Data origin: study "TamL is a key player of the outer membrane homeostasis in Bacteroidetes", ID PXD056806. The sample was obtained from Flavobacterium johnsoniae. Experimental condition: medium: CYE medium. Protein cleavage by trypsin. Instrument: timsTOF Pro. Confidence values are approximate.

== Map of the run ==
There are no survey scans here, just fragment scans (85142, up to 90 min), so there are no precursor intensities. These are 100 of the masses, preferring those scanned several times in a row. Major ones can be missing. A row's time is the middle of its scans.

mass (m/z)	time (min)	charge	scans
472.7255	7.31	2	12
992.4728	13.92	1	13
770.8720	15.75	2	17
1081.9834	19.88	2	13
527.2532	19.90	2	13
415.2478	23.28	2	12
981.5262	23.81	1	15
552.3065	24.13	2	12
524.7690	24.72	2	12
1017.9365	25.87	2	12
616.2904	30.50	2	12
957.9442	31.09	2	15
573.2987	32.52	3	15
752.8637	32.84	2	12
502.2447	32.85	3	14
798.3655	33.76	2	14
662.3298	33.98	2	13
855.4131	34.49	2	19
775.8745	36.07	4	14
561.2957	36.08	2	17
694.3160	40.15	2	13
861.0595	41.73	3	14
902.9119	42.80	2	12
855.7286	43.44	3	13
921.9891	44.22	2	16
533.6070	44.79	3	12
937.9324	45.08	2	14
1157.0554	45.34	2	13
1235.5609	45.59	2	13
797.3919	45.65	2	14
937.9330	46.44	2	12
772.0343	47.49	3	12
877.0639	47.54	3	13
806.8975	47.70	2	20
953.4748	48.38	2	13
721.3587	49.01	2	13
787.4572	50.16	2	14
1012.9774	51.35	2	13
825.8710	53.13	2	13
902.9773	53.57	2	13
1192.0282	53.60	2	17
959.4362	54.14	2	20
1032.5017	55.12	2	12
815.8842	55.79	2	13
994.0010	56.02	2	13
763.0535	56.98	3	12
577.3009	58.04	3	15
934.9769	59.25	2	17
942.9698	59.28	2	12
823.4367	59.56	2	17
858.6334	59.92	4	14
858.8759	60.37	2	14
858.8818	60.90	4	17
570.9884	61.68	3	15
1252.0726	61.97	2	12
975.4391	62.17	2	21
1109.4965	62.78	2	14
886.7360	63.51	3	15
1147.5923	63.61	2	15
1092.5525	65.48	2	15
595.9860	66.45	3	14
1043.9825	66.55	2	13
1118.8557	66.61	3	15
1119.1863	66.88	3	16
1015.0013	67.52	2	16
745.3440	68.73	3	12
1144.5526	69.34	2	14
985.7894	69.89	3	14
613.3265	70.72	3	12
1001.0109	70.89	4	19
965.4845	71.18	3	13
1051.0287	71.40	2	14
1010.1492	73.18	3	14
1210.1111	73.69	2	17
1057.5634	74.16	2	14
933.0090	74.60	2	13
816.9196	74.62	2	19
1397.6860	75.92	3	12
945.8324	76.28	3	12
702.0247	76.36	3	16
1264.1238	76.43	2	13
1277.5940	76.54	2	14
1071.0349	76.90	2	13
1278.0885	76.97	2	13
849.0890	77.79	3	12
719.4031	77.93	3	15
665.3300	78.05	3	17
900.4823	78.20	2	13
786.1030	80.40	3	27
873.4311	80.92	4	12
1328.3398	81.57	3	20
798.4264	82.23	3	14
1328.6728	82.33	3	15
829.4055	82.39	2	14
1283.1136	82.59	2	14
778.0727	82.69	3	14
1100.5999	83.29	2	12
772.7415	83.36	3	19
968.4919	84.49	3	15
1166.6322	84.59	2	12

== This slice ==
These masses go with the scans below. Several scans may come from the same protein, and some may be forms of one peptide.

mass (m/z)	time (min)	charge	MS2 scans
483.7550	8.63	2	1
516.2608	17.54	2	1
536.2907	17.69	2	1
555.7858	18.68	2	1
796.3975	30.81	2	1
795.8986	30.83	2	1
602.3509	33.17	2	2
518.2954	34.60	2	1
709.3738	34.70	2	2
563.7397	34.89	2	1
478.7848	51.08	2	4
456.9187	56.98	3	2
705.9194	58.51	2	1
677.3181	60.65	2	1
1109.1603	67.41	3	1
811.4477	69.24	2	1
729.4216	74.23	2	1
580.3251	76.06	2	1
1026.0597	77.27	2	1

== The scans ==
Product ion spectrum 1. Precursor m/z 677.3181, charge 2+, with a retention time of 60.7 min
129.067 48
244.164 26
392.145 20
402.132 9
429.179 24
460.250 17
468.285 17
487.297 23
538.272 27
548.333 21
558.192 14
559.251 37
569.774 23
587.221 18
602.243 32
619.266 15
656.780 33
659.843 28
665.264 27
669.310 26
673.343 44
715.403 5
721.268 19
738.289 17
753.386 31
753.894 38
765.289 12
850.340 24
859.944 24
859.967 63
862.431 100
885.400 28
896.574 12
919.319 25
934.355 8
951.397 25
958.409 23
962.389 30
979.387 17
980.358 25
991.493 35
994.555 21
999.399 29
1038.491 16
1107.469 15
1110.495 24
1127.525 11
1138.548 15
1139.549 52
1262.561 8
Proposed sequence: TNFEDNFEIPK, 98%
Source protein: GLPGLI family protein (SAMN05444388_101458, A0A1M5GKU0)
Labelled peaks: 244.164 -> y(2)+; 392.145 -> int(FED); 468.285 -> y(4)-H2O+; 569.774 -> y(9)++; 721.268 -> b(6)+; 850.340 -> b(7)-H2O+; 862.431 -> y(7)+; 979.387 -> b(8)-H2O+; 980.358 -> b(8)-NH3+; 991.493 -> y(8)+; 1110.495 -> b(9)+; 1138.548 -> y(9)+

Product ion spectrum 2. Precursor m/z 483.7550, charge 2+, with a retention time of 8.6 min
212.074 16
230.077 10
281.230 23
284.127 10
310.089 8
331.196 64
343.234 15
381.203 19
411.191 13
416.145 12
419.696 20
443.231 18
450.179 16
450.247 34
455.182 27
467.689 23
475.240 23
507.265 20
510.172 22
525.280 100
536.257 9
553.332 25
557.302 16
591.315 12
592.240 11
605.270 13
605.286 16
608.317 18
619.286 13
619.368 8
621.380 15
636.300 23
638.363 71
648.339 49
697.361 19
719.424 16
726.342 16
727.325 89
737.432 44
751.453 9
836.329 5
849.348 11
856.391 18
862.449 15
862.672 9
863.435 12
Proposed sequence: DNVIGHPSK, 99%
Source protein: Protein BatD (SAMN05444388_10997, A0A1M5S3V5)
Labelled peaks: 230.077 -> b(2)+; 331.196 -> y(3)+; 450.247 -> y(4)-H2O+; 475.240 -> precursor-NH3++; 507.265 -> y(5)-H2O+; 525.280 -> y(5)+; 608.317 -> a(6)+; 619.286 -> b(6)-NH3+; 636.300 -> b(6)+; 638.363 -> y(6)+; 719.424 -> y(7)-H2O+; 737.432 -> y(7)+

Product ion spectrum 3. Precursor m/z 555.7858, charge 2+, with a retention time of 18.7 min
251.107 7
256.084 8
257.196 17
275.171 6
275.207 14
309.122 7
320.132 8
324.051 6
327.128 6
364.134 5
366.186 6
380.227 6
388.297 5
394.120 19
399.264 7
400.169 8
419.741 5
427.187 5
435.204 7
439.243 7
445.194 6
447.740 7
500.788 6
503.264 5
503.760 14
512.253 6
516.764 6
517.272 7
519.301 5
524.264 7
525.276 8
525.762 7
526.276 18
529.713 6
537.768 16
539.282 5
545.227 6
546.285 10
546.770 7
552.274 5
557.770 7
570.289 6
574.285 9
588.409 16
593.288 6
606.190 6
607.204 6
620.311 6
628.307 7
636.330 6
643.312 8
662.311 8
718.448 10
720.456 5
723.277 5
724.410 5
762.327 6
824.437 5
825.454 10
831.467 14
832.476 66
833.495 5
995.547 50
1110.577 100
Proposed sequence: DYDETVIKK, 99%
Source protein: GLPGLI family protein (SAMN05444388_101458, A0A1M5GKU0)
Labelled peaks: 251.107 -> a(2)+; 257.196 -> y(2)-H2O+; 275.207 -> y(2)+; 388.297 -> y(3)+; 394.120 -> b(3)+; 445.194 -> int(DETV); 588.409 -> y(5)+; 723.277 -> b(6)+; 832.476 -> y(7)+; 995.547 -> y(8)+

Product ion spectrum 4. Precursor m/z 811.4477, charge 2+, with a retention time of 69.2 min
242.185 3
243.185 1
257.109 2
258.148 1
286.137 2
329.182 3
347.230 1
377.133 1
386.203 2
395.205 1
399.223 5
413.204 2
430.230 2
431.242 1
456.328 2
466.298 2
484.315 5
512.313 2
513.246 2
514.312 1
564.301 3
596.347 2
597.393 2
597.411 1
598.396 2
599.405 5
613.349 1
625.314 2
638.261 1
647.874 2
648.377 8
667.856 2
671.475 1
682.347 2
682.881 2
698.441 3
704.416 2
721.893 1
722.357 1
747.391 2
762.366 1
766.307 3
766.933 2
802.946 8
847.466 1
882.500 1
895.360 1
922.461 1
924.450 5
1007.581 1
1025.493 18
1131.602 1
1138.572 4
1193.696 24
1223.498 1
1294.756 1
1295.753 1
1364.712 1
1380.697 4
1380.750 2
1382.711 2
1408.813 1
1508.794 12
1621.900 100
Proposed sequence: IKEIITC(cam)DFEIIK, 99%
Source protein: FAD dependent oxidoreductase (Fjoh_1858, A5FIT3)
Labelled peaks: 242.185 -> b(2)+; 466.298 -> b(4)-H2O+; 484.315 -> b(4)+; 513.246 -> y(8)++; 597.393 -> b(5)+; 625.314 -> b(10)++; 682.347 -> y(11)-NH3++; 698.441 -> b(6)+; 747.391 -> y(6)-NH3+; 924.450 -> y(7)+; 1025.493 -> y(8)+; 1138.572 -> y(9)+; 1380.697 -> y(11)+; 1508.794 -> y(12)+

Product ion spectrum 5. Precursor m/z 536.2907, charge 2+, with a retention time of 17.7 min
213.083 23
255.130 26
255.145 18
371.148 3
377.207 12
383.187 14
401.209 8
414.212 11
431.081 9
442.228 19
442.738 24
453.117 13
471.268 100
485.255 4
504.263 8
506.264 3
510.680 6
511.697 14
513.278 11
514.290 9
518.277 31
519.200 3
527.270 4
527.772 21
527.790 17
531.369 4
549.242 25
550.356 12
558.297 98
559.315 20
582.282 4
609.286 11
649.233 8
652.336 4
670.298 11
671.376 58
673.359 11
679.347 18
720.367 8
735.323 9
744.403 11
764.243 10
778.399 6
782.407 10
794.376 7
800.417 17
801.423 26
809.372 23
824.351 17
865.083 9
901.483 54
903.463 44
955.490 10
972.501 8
Proposed sequence: VATEISPAQR, 99%
Source protein: Fjo20 (fjo20, Q8KRN1)
Labelled peaks: 383.187 -> b(4)-H2O+; 401.209 -> b(4)+; 442.228 -> y(8)-H2O++; 471.268 -> y(4)+; 514.290 -> b(5)+; 527.772 -> precursor-NH3++; 558.297 -> y(5)+; 671.376 -> y(6)+; 782.407 -> y(7)-H2O+; 800.417 -> y(7)+; 901.483 -> y(8)+; 955.490 -> y(9)-NH3+; 972.501 -> y(9)+

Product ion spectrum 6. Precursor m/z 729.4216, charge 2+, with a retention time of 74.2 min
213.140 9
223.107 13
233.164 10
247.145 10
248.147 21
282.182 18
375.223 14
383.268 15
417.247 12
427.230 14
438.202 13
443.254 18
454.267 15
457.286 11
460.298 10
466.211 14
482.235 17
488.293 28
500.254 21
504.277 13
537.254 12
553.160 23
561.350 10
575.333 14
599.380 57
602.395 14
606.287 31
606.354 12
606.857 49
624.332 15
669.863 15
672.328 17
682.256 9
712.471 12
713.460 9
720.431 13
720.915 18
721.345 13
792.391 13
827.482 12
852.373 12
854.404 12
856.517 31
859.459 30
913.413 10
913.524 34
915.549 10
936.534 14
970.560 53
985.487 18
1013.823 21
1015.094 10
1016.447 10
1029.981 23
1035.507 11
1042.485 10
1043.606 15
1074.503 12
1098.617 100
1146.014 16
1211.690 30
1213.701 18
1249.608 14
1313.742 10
Proposed sequence: VFIGAGGGSLPLLEK, 99%
Source protein: Probable malate:quinone oxidoreductase (mqo, A5FGX2)
Labelled peaks: 247.145 -> b(2)+; 417.247 -> b(4)+; 488.293 -> b(5)+; 599.380 -> y(5)+; 606.354 -> y(13)++; 712.471 -> y(6)+; 720.431 -> precursor-H2O++; 720.915 -> precursor-NH3++; 856.517 -> y(8)+; 859.459 -> b(10)+; 913.524 -> y(9)+; 970.560 -> y(10)+; 1098.617 -> y(12)+; 1211.690 -> y(13)+

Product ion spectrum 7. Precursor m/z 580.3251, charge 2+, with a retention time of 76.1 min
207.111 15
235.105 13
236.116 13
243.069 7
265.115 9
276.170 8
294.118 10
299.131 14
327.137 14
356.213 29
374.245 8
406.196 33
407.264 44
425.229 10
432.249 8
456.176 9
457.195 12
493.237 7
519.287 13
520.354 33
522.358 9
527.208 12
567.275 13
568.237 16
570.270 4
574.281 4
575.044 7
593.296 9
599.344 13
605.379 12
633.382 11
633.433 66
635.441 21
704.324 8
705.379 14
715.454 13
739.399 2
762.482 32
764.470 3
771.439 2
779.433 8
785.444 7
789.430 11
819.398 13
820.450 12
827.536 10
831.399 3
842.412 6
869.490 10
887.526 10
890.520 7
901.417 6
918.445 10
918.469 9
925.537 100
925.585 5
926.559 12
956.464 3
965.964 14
Proposed sequence: AYYEILLFK, 99%
Source protein: Protein BatD (SAMN05444388_10997, A0A1M5S3V5)
Labelled peaks: 207.111 -> a(2)+; 235.105 -> b(2)+; 276.170 -> y(2)-H2O+; 374.245 -> int(LLF); 406.196 -> int(YEI); 407.264 -> y(3)+; 456.176 -> int(YYE); 520.354 -> y(4)+; 527.208 -> b(4)+; 633.433 -> y(5)+; 762.482 -> y(6)+; 925.537 -> y(7)+

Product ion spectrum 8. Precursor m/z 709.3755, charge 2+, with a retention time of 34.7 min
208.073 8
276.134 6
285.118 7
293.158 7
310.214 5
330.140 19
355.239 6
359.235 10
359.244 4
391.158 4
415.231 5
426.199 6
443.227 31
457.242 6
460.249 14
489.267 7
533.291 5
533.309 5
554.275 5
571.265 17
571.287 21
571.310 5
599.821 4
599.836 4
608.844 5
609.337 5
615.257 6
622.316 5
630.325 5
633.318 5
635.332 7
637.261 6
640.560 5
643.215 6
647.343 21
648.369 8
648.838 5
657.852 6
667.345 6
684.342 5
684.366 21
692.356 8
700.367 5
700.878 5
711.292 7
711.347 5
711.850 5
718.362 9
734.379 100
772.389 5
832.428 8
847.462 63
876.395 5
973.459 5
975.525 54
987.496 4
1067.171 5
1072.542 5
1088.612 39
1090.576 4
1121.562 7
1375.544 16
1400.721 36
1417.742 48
Proposed sequence: NSQLQISNSSAIR, 99%
Source protein: 2-succinyl-5-enolpyruvyl-6-hydroxy-3-cyclohexene-1-carboxylate synthase (menD, A5FG67)
Labelled peaks: 330.140 -> b(3)+; 359.244 -> y(3)+; 415.231 -> y(8)-H2O++; 426.199 -> b(4)-NH3+; 443.227 -> b(4)+; 457.242 -> int(SQLQ); 533.309 -> y(5)+; 571.287 -> b(5)+; 599.836 -> y(11)-H2O++; 608.844 -> y(11)++; 630.325 -> y(6)-NH3+; 647.343 -> y(6)+; 667.345 -> b(6)-NH3+; 684.366 -> b(6)+; 700.367 -> precursor-H2O++; 734.379 -> y(7)+; 847.462 -> y(8)+; 975.525 -> y(9)+; 1088.612 -> y(10)+; 1417.742 -> precursor+

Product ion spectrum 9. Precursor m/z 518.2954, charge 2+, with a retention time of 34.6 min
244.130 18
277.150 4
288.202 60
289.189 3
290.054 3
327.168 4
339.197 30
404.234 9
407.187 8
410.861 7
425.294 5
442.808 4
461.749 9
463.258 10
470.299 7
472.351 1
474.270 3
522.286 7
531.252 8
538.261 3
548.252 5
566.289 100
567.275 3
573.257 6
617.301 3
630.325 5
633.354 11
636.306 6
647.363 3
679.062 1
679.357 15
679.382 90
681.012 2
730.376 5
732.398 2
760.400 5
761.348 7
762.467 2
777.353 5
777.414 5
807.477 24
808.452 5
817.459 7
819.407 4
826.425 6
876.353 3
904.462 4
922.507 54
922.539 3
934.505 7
Proposed sequence: IDKIYDLR, 99%
Source protein: 2-succinyl-5-enolpyruvyl-6-hydroxy-3-cyclohexene-1-carboxylate synthase (menD, A5FG67)
Labelled peaks: 244.130 -> int(DK); 288.202 -> y(2)+; 339.197 -> b(3)-H2O+; 404.234 -> y(6)++; 461.749 -> y(7)++; 470.299 -> b(4)+; 566.289 -> y(4)+; 633.354 -> b(5)+; 679.382 -> y(5)+; 730.376 -> b(6)-H2O+; 807.477 -> y(6)+; 922.507 -> y(7)+

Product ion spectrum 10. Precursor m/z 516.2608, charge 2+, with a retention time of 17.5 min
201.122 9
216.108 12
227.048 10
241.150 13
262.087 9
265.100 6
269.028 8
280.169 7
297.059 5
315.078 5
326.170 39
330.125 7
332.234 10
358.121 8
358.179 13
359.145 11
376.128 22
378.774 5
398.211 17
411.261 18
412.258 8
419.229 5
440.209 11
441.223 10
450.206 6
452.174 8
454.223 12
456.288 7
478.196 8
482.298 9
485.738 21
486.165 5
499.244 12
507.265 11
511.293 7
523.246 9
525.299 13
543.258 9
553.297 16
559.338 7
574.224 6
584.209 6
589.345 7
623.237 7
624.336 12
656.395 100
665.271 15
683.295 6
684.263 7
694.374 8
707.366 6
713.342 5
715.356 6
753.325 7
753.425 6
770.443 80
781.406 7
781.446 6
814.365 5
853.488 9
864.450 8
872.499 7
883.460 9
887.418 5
Proposed sequence: C(cam)TNPEVIAK, 98%
Source protein: Probable malate:quinone oxidoreductase (mqo, A5FGX2)
Labelled peaks: 201.122 -> y(2)-NH3+; 262.087 -> b(2)+; 326.170 -> int(PEV); 358.121 -> b(3)-H2O+; 376.128 -> b(3)+; 507.265 -> precursor-H2O++; 559.338 -> y(5)+; 584.209 -> b(5)-H2O+; 656.395 -> y(6)+; 683.295 -> b(6)-H2O+; 684.263 -> b(6)-NH3+; 753.425 -> y(7)-NH3+; 770.443 -> y(7)+; 814.365 -> b(7)+; 853.488 -> y(8)-H2O+

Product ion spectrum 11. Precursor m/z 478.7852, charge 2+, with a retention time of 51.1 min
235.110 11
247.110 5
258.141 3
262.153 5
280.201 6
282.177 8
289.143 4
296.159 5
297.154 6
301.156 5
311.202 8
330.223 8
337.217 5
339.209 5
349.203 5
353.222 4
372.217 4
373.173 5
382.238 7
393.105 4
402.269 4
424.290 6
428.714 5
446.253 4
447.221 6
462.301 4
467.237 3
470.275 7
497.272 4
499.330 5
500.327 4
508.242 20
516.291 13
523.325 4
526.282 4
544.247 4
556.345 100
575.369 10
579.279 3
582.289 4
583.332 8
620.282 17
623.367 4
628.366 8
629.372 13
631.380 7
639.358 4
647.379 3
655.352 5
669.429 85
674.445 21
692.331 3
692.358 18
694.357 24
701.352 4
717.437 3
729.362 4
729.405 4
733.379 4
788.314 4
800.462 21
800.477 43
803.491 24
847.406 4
Proposed sequence: GVMLGPALAK, 99%
Source protein: FAD dependent oxidoreductase (Fjoh_1858, A5FIT3)
Labelled peaks: 402.269 -> y(4)+; 470.275 -> precursor-NH3++; 499.330 -> y(5)+; 556.345 -> y(6)+; 669.429 -> y(7)+; 800.462 -> y(8)+

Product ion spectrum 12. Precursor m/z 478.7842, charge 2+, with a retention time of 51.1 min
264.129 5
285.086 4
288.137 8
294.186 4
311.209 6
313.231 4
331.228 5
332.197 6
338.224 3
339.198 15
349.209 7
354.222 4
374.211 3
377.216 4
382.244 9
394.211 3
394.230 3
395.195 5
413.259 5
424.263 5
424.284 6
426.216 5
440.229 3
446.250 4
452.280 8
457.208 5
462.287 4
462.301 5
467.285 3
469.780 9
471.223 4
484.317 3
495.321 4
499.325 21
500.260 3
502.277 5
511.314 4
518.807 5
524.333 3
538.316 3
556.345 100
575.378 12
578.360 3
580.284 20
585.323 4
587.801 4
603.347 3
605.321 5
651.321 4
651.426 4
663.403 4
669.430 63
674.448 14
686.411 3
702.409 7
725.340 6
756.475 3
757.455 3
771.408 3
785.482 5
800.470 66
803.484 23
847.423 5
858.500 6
Same precursor as scan 11 and at about the same time. Shared peaks include that scan's y(5)+, y(6)+, y(7)+ and y(8)+.
Proposed sequence: GVMLGPALAK, 99%
Source protein: FAD dependent oxidoreductase (Fjoh_1858, A5FIT3)
Labelled peaks: 288.137 -> b(3)+; 440.229 -> b(5)-H2O+; 469.780 -> precursor-H2O++; 499.325 -> y(5)+; 556.345 -> y(6)+; 669.430 -> y(7)+; 800.470 -> y(8)+

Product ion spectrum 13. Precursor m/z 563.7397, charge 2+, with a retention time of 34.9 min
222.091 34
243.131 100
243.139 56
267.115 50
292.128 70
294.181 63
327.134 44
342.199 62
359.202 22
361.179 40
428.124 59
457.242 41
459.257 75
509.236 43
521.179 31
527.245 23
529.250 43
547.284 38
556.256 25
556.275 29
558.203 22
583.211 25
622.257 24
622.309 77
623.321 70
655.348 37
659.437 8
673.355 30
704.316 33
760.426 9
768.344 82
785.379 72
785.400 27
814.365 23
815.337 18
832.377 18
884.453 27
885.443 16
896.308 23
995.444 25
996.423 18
Proposed sequence: MYQC(cam)SYFK, 99%
Source protein: 2-succinyl-5-enolpyruvyl-6-hydroxy-3-cyclohexene-1-carboxylate synthase (menD, A5FG67)
Labelled peaks: 267.115 -> a(2)+; 294.181 -> y(2)+; 457.242 -> y(3)+; 527.245 -> y(4)-NH3+; 583.211 -> b(4)+; 704.316 -> y(5)+; 814.365 -> y(6)-H2O+; 815.337 -> y(6)-NH3+; 832.377 -> y(6)+; 995.444 -> y(7)+

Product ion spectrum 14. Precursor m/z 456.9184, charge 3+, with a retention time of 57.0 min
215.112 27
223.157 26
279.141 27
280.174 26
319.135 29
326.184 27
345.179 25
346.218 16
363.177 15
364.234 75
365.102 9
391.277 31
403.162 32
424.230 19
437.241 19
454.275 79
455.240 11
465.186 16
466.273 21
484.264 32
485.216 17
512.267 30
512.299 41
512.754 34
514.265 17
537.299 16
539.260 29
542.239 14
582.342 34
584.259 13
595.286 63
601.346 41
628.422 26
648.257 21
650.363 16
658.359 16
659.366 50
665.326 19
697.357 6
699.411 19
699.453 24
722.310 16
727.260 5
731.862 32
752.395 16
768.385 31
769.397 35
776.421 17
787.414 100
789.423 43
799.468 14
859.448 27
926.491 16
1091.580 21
Proposed sequence: HIIFAEGFGLHK, 90%
Source protein: FAD dependent oxidoreductase (Fjoh_1858, A5FIT3)
Labelled peaks: 223.157 -> a(2)+; 346.218 -> b(3)-H2O+; 364.234 -> b(3)+; 454.275 -> y(4)+; 455.240 -> int(FGLH); 582.342 -> b(5)+; 601.346 -> y(5)+; 658.359 -> y(6)+; 769.397 -> y(7)-H2O+; 787.414 -> y(7)+

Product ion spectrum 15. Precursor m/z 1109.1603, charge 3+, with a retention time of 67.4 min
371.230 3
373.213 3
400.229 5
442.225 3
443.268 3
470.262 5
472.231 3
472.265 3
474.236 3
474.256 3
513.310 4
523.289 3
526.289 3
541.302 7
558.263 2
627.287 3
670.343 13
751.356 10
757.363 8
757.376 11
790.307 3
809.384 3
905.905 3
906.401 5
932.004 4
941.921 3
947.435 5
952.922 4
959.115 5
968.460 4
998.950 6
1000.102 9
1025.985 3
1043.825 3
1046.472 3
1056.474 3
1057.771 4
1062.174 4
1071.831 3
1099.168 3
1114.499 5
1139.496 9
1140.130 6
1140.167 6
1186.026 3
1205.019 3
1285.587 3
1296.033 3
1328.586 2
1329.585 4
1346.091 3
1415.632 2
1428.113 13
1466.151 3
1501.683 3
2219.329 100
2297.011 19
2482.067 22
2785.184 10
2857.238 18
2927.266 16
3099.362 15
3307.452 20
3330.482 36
Proposed sequence: LDVAAAESSDAWNNAGTGHSAFC(cam)ELNYTPEK, 90%
Source protein: Probable malate:quinone oxidoreductase (mqo, A5FGX2)
Labelled peaks: 373.213 -> y(3)+; 470.262 -> b(5)+; 474.256 -> y(4)+; 523.289 -> b(6)-H2O+; 541.302 -> b(6)+; 670.343 -> b(7)+; 751.356 -> y(6)+; 757.376 -> b(8)+; 905.905 -> y(16)++; 906.401 -> y(16)++ isotope; 1000.102 -> y(28)+++; 1046.472 -> y(19)-H2O++; 1139.496 -> y(20)-H2O++; 1328.586 -> y(24)++; 2482.067 -> y(22)+; 2785.184 -> y(25)+; 2927.266 -> y(27)+

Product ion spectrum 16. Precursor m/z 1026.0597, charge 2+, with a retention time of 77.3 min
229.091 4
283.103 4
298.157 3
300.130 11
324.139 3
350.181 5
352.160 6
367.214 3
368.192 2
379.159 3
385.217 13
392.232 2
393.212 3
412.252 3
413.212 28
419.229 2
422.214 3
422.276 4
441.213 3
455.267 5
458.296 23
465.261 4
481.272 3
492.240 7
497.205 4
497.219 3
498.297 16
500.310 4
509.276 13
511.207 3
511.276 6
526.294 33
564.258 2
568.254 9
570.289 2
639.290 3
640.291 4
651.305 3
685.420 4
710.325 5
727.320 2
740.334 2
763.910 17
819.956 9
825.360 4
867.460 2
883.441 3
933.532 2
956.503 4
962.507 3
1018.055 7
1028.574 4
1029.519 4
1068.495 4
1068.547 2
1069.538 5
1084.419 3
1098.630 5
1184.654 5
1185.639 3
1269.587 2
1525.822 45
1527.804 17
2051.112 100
Proposed sequence: ANNLIPMLSAGFHNIPLTK, 90%
Source protein: Probable malate:quinone oxidoreductase (mqo, A5FGX2)
Labelled peaks: 283.103 -> b(3)-NH3+; 300.130 -> b(3)+; 385.217 -> a(4)+; 413.212 -> b(4)+; 455.267 -> int(LIPM); 458.296 -> y(4)+; 509.276 -> b(5)-NH3+; 526.294 -> b(5)+; 685.420 -> y(6)+; 819.956 -> y(15)++; 867.460 -> b(8)+; 933.532 -> y(17)++; 1184.654 -> y(11)+; 1525.822 -> y(14)+; 2051.112 -> precursor+

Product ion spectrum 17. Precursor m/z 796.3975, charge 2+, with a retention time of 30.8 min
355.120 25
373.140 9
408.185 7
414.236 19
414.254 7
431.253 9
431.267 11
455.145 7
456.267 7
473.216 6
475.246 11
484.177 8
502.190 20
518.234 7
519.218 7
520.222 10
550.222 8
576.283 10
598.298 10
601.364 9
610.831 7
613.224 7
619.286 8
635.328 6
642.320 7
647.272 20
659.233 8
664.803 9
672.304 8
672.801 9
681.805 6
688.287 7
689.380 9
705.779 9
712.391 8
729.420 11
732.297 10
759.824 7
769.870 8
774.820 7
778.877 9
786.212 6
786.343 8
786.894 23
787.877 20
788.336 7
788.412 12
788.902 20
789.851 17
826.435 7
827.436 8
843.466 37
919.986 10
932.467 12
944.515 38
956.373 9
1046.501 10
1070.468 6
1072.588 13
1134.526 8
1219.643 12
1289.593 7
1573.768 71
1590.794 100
Proposed sequence: QENFQTNQGIQGVK picked at isotope +1, 80%; else QEDFQTNQGIQGVK, 5%
More than one peptide fits the precursor and some of the fragments.
Source protein: a variant or close relative of Protein BatD (SAMN05444388_10997, A0A1M5S3V5), if the peptide is right
Labelled peaks (first sequence): 355.120 -> b(3)-NH3+; 414.236 -> y(4)-NH3+; 431.267 -> y(4)+; 502.190 -> b(4)-NH3+; 519.218 -> b(4)+; 520.222 -> b(4)+ isotope; 601.364 -> y(6)+; 619.286 -> a(5)+; 647.272 -> b(5)+; 712.391 -> y(7)-NH3+; 729.420 -> y(7)+; 786.894 -> precursor-H2O++; 826.435 -> y(8)-NH3+; 827.436 -> y(8)-NH3+ isotope; 843.466 -> y(8)+; 944.515 -> y(9)+; 1072.588 -> y(10)+; 1219.643 -> y(11)+

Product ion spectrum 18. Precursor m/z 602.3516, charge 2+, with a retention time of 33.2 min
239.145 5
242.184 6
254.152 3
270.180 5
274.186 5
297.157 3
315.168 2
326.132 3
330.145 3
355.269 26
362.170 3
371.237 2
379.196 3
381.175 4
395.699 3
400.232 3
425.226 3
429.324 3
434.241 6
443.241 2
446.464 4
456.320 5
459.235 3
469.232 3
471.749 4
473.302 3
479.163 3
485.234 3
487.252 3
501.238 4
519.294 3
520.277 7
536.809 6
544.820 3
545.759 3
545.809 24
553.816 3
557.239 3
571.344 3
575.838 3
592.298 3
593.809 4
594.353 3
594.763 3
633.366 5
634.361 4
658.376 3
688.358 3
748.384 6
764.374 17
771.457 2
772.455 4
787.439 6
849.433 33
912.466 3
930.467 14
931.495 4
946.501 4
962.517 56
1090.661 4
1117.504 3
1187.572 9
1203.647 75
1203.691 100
Proposed sequence: IKITDLSTGQK, 99%
Source protein: Probable malate:quinone oxidoreductase (mqo, A5FGX2)
Labelled peaks: 242.184 -> b(2)+; 315.168 -> y(3)-NH3+; 355.269 -> b(3)+; 425.226 -> y(8)++; 456.320 -> b(4)+; 520.277 -> y(5)+; 536.809 -> y(10)-H2O++; 545.809 -> y(10)++; 571.344 -> b(5)+; 633.366 -> y(6)+; 748.384 -> y(7)+; 771.457 -> b(7)+; 849.433 -> y(8)+; 962.517 -> y(9)+; 1203.691 -> precursor+

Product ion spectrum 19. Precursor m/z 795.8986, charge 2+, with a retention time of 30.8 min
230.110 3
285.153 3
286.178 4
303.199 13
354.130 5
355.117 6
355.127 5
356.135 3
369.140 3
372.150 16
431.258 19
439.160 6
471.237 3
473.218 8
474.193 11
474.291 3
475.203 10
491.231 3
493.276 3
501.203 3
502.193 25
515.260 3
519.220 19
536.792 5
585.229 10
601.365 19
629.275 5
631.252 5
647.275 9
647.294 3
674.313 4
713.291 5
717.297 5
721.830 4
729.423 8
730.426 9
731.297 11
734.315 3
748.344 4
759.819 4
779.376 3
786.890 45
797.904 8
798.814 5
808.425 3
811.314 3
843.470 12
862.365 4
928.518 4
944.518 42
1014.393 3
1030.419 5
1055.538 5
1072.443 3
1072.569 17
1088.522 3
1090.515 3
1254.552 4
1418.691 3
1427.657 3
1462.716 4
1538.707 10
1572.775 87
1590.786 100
Proposed sequence: QENFQTNQGIQGVK, 99%
Source protein: a variant or close relative of Protein BatD (SAMN05444388_10997, A0A1M5S3V5)
Labelled peaks: 230.110 -> a(2)+; 285.153 -> int(QGV); 286.178 -> y(3)-NH3+; 303.199 -> y(3)+; 355.127 -> b(3)-NH3+; 372.150 -> b(3)+; 431.258 -> y(4)+; 501.203 -> b(4)-H2O+; 502.193 -> b(4)-NH3+; 519.220 -> b(4)+; 536.792 -> y(10)++; 601.365 -> y(6)+; 629.275 -> b(5)-H2O+; 647.275 -> b(5)+; 729.423 -> y(7)+; 731.297 -> b(6)-NH3+; 786.890 -> precursor-H2O++; 843.470 -> y(8)+; 862.365 -> b(7)+; 944.518 -> y(9)+; 1030.419 -> b(9)-NH3+; 1055.538 -> y(10)-NH3+; 1072.569 -> y(10)+; 1427.657 -> b(13)-NH3+; 1462.716 -> y(13)+; 1590.786 -> precursor+

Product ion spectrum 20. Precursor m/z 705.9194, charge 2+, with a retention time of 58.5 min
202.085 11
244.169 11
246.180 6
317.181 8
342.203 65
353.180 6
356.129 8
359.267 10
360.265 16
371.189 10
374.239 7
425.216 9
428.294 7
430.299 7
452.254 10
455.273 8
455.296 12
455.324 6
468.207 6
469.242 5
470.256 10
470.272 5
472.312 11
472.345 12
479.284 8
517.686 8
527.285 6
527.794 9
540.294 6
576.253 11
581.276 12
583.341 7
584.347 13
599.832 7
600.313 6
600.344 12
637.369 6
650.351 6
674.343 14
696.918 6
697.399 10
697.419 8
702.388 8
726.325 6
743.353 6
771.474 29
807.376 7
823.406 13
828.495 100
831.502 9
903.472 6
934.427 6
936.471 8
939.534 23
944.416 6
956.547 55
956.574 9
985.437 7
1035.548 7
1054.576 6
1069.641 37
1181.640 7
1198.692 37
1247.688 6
Proposed sequence: VIELQGGQNIIVK, 99%
Source protein: Protein BatD (SAMN05444388_10997, A0A1M5S3V5)
Labelled peaks: 246.180 -> y(2)+; 342.203 -> b(3)+; 359.267 -> y(3)+; 455.324 -> y(4)-NH3+; 470.272 -> y(9)-NH3++; 472.345 -> y(4)+; 583.341 -> b(5)+; 599.832 -> y(11)++; 696.918 -> precursor-H2O++; 697.399 -> b(7)+; 697.419 -> y(6)-NH3+; 771.474 -> y(7)+; 828.495 -> y(8)+; 939.534 -> y(9)-NH3+; 956.547 -> y(9)+; 1035.548 -> b(10)-NH3+; 1069.641 -> y(10)+; 1181.640 -> y(11)-NH3+; 1198.692 -> y(11)+; 1247.688 -> b(12)-NH3+

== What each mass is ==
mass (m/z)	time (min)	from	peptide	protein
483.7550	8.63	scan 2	DNVIGHPSK	Protein BatD (A0A1M5S3V5)
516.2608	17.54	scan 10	C(cam)TNPEVIAK	mqo
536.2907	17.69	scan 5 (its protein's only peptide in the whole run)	VATEISPAQR	fjo20 (rests on one peptide)
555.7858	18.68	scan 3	DYDETVIKK	GLPGLI family protein (A0A1M5GKU0)
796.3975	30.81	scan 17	QENFQTNQGIQGVK picked at isotope +1 (uncertain)	a variant or close relative of Protein BatD (A0A1M5S3V5), if the peptide is right
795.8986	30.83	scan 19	QENFQTNQGIQGVK	a variant or close relative of Protein BatD (A0A1M5S3V5)
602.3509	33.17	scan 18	IKITDLSTGQK	mqo
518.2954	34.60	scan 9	IDKIYDLR	menD
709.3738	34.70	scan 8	NSQLQISNSSAIR	menD
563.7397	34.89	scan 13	MYQC(cam)SYFK	menD
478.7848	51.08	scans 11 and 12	GVMLGPALAK	FAD dependent oxidoreductase (A5FIT3)
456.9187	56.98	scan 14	HIIFAEGFGLHK	FAD dependent oxidoreductase (A5FIT3)
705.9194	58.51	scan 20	VIELQGGQNIIVK	Protein BatD (A0A1M5S3V5)
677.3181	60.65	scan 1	TNFEDNFEIPK	GLPGLI family protein (A0A1M5GKU0)
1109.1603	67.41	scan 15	LDVAAAESSDAWNNAGTGHSAFC(cam)ELNYTPEK	mqo
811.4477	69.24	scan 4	IKEIITC(cam)DFEIIK	FAD dependent oxidoreductase (A5FIT3)
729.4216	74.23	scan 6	VFIGAGGGSLPLLEK	mqo
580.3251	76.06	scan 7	AYYEILLFK	Protein BatD (A0A1M5S3V5)
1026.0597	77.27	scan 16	ANNLIPMLSAGFHNIPLTK	mqo

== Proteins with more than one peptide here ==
- Scans 1 and 3: 2 peptides of GLPGLI family protein (SAMN05444388_101458, A0A1M5GKU0). These scans cover residues 191-201 and 267-275 of its 295 residues.
- Scans 2, 7, 19 and 20: 4 peptides of Protein BatD (SAMN05444388_10997, A0A1M5S3V5) or of its close relatives. Scan 17 may belong here too.
- Scans 4, 11, 12 and 14: 3 peptides of FAD dependent oxidoreductase (Fjoh_1858, A5FIT3). These scans cover residues 185-196, 267-279 and 314-323 of its 357 residues.
- Scans 6, 10, 15, 16 and 18: 5 peptides of Probable malate:quinone oxidoreductase (mqo, A5FGX2). These scans cover residues 43-73, 224-234, 242-256, 277-285 and 344-362 of its 497 residues.
- Scans 8, 9 and 13: 3 peptides of 2-succinyl-5-enolpyruvyl-6-hydroxy-3-cyclohexene-1-carboxylate synthase (menD, A5FG67). These scans cover residues 346-353, 382-394 and 502-509 of its 554 residues.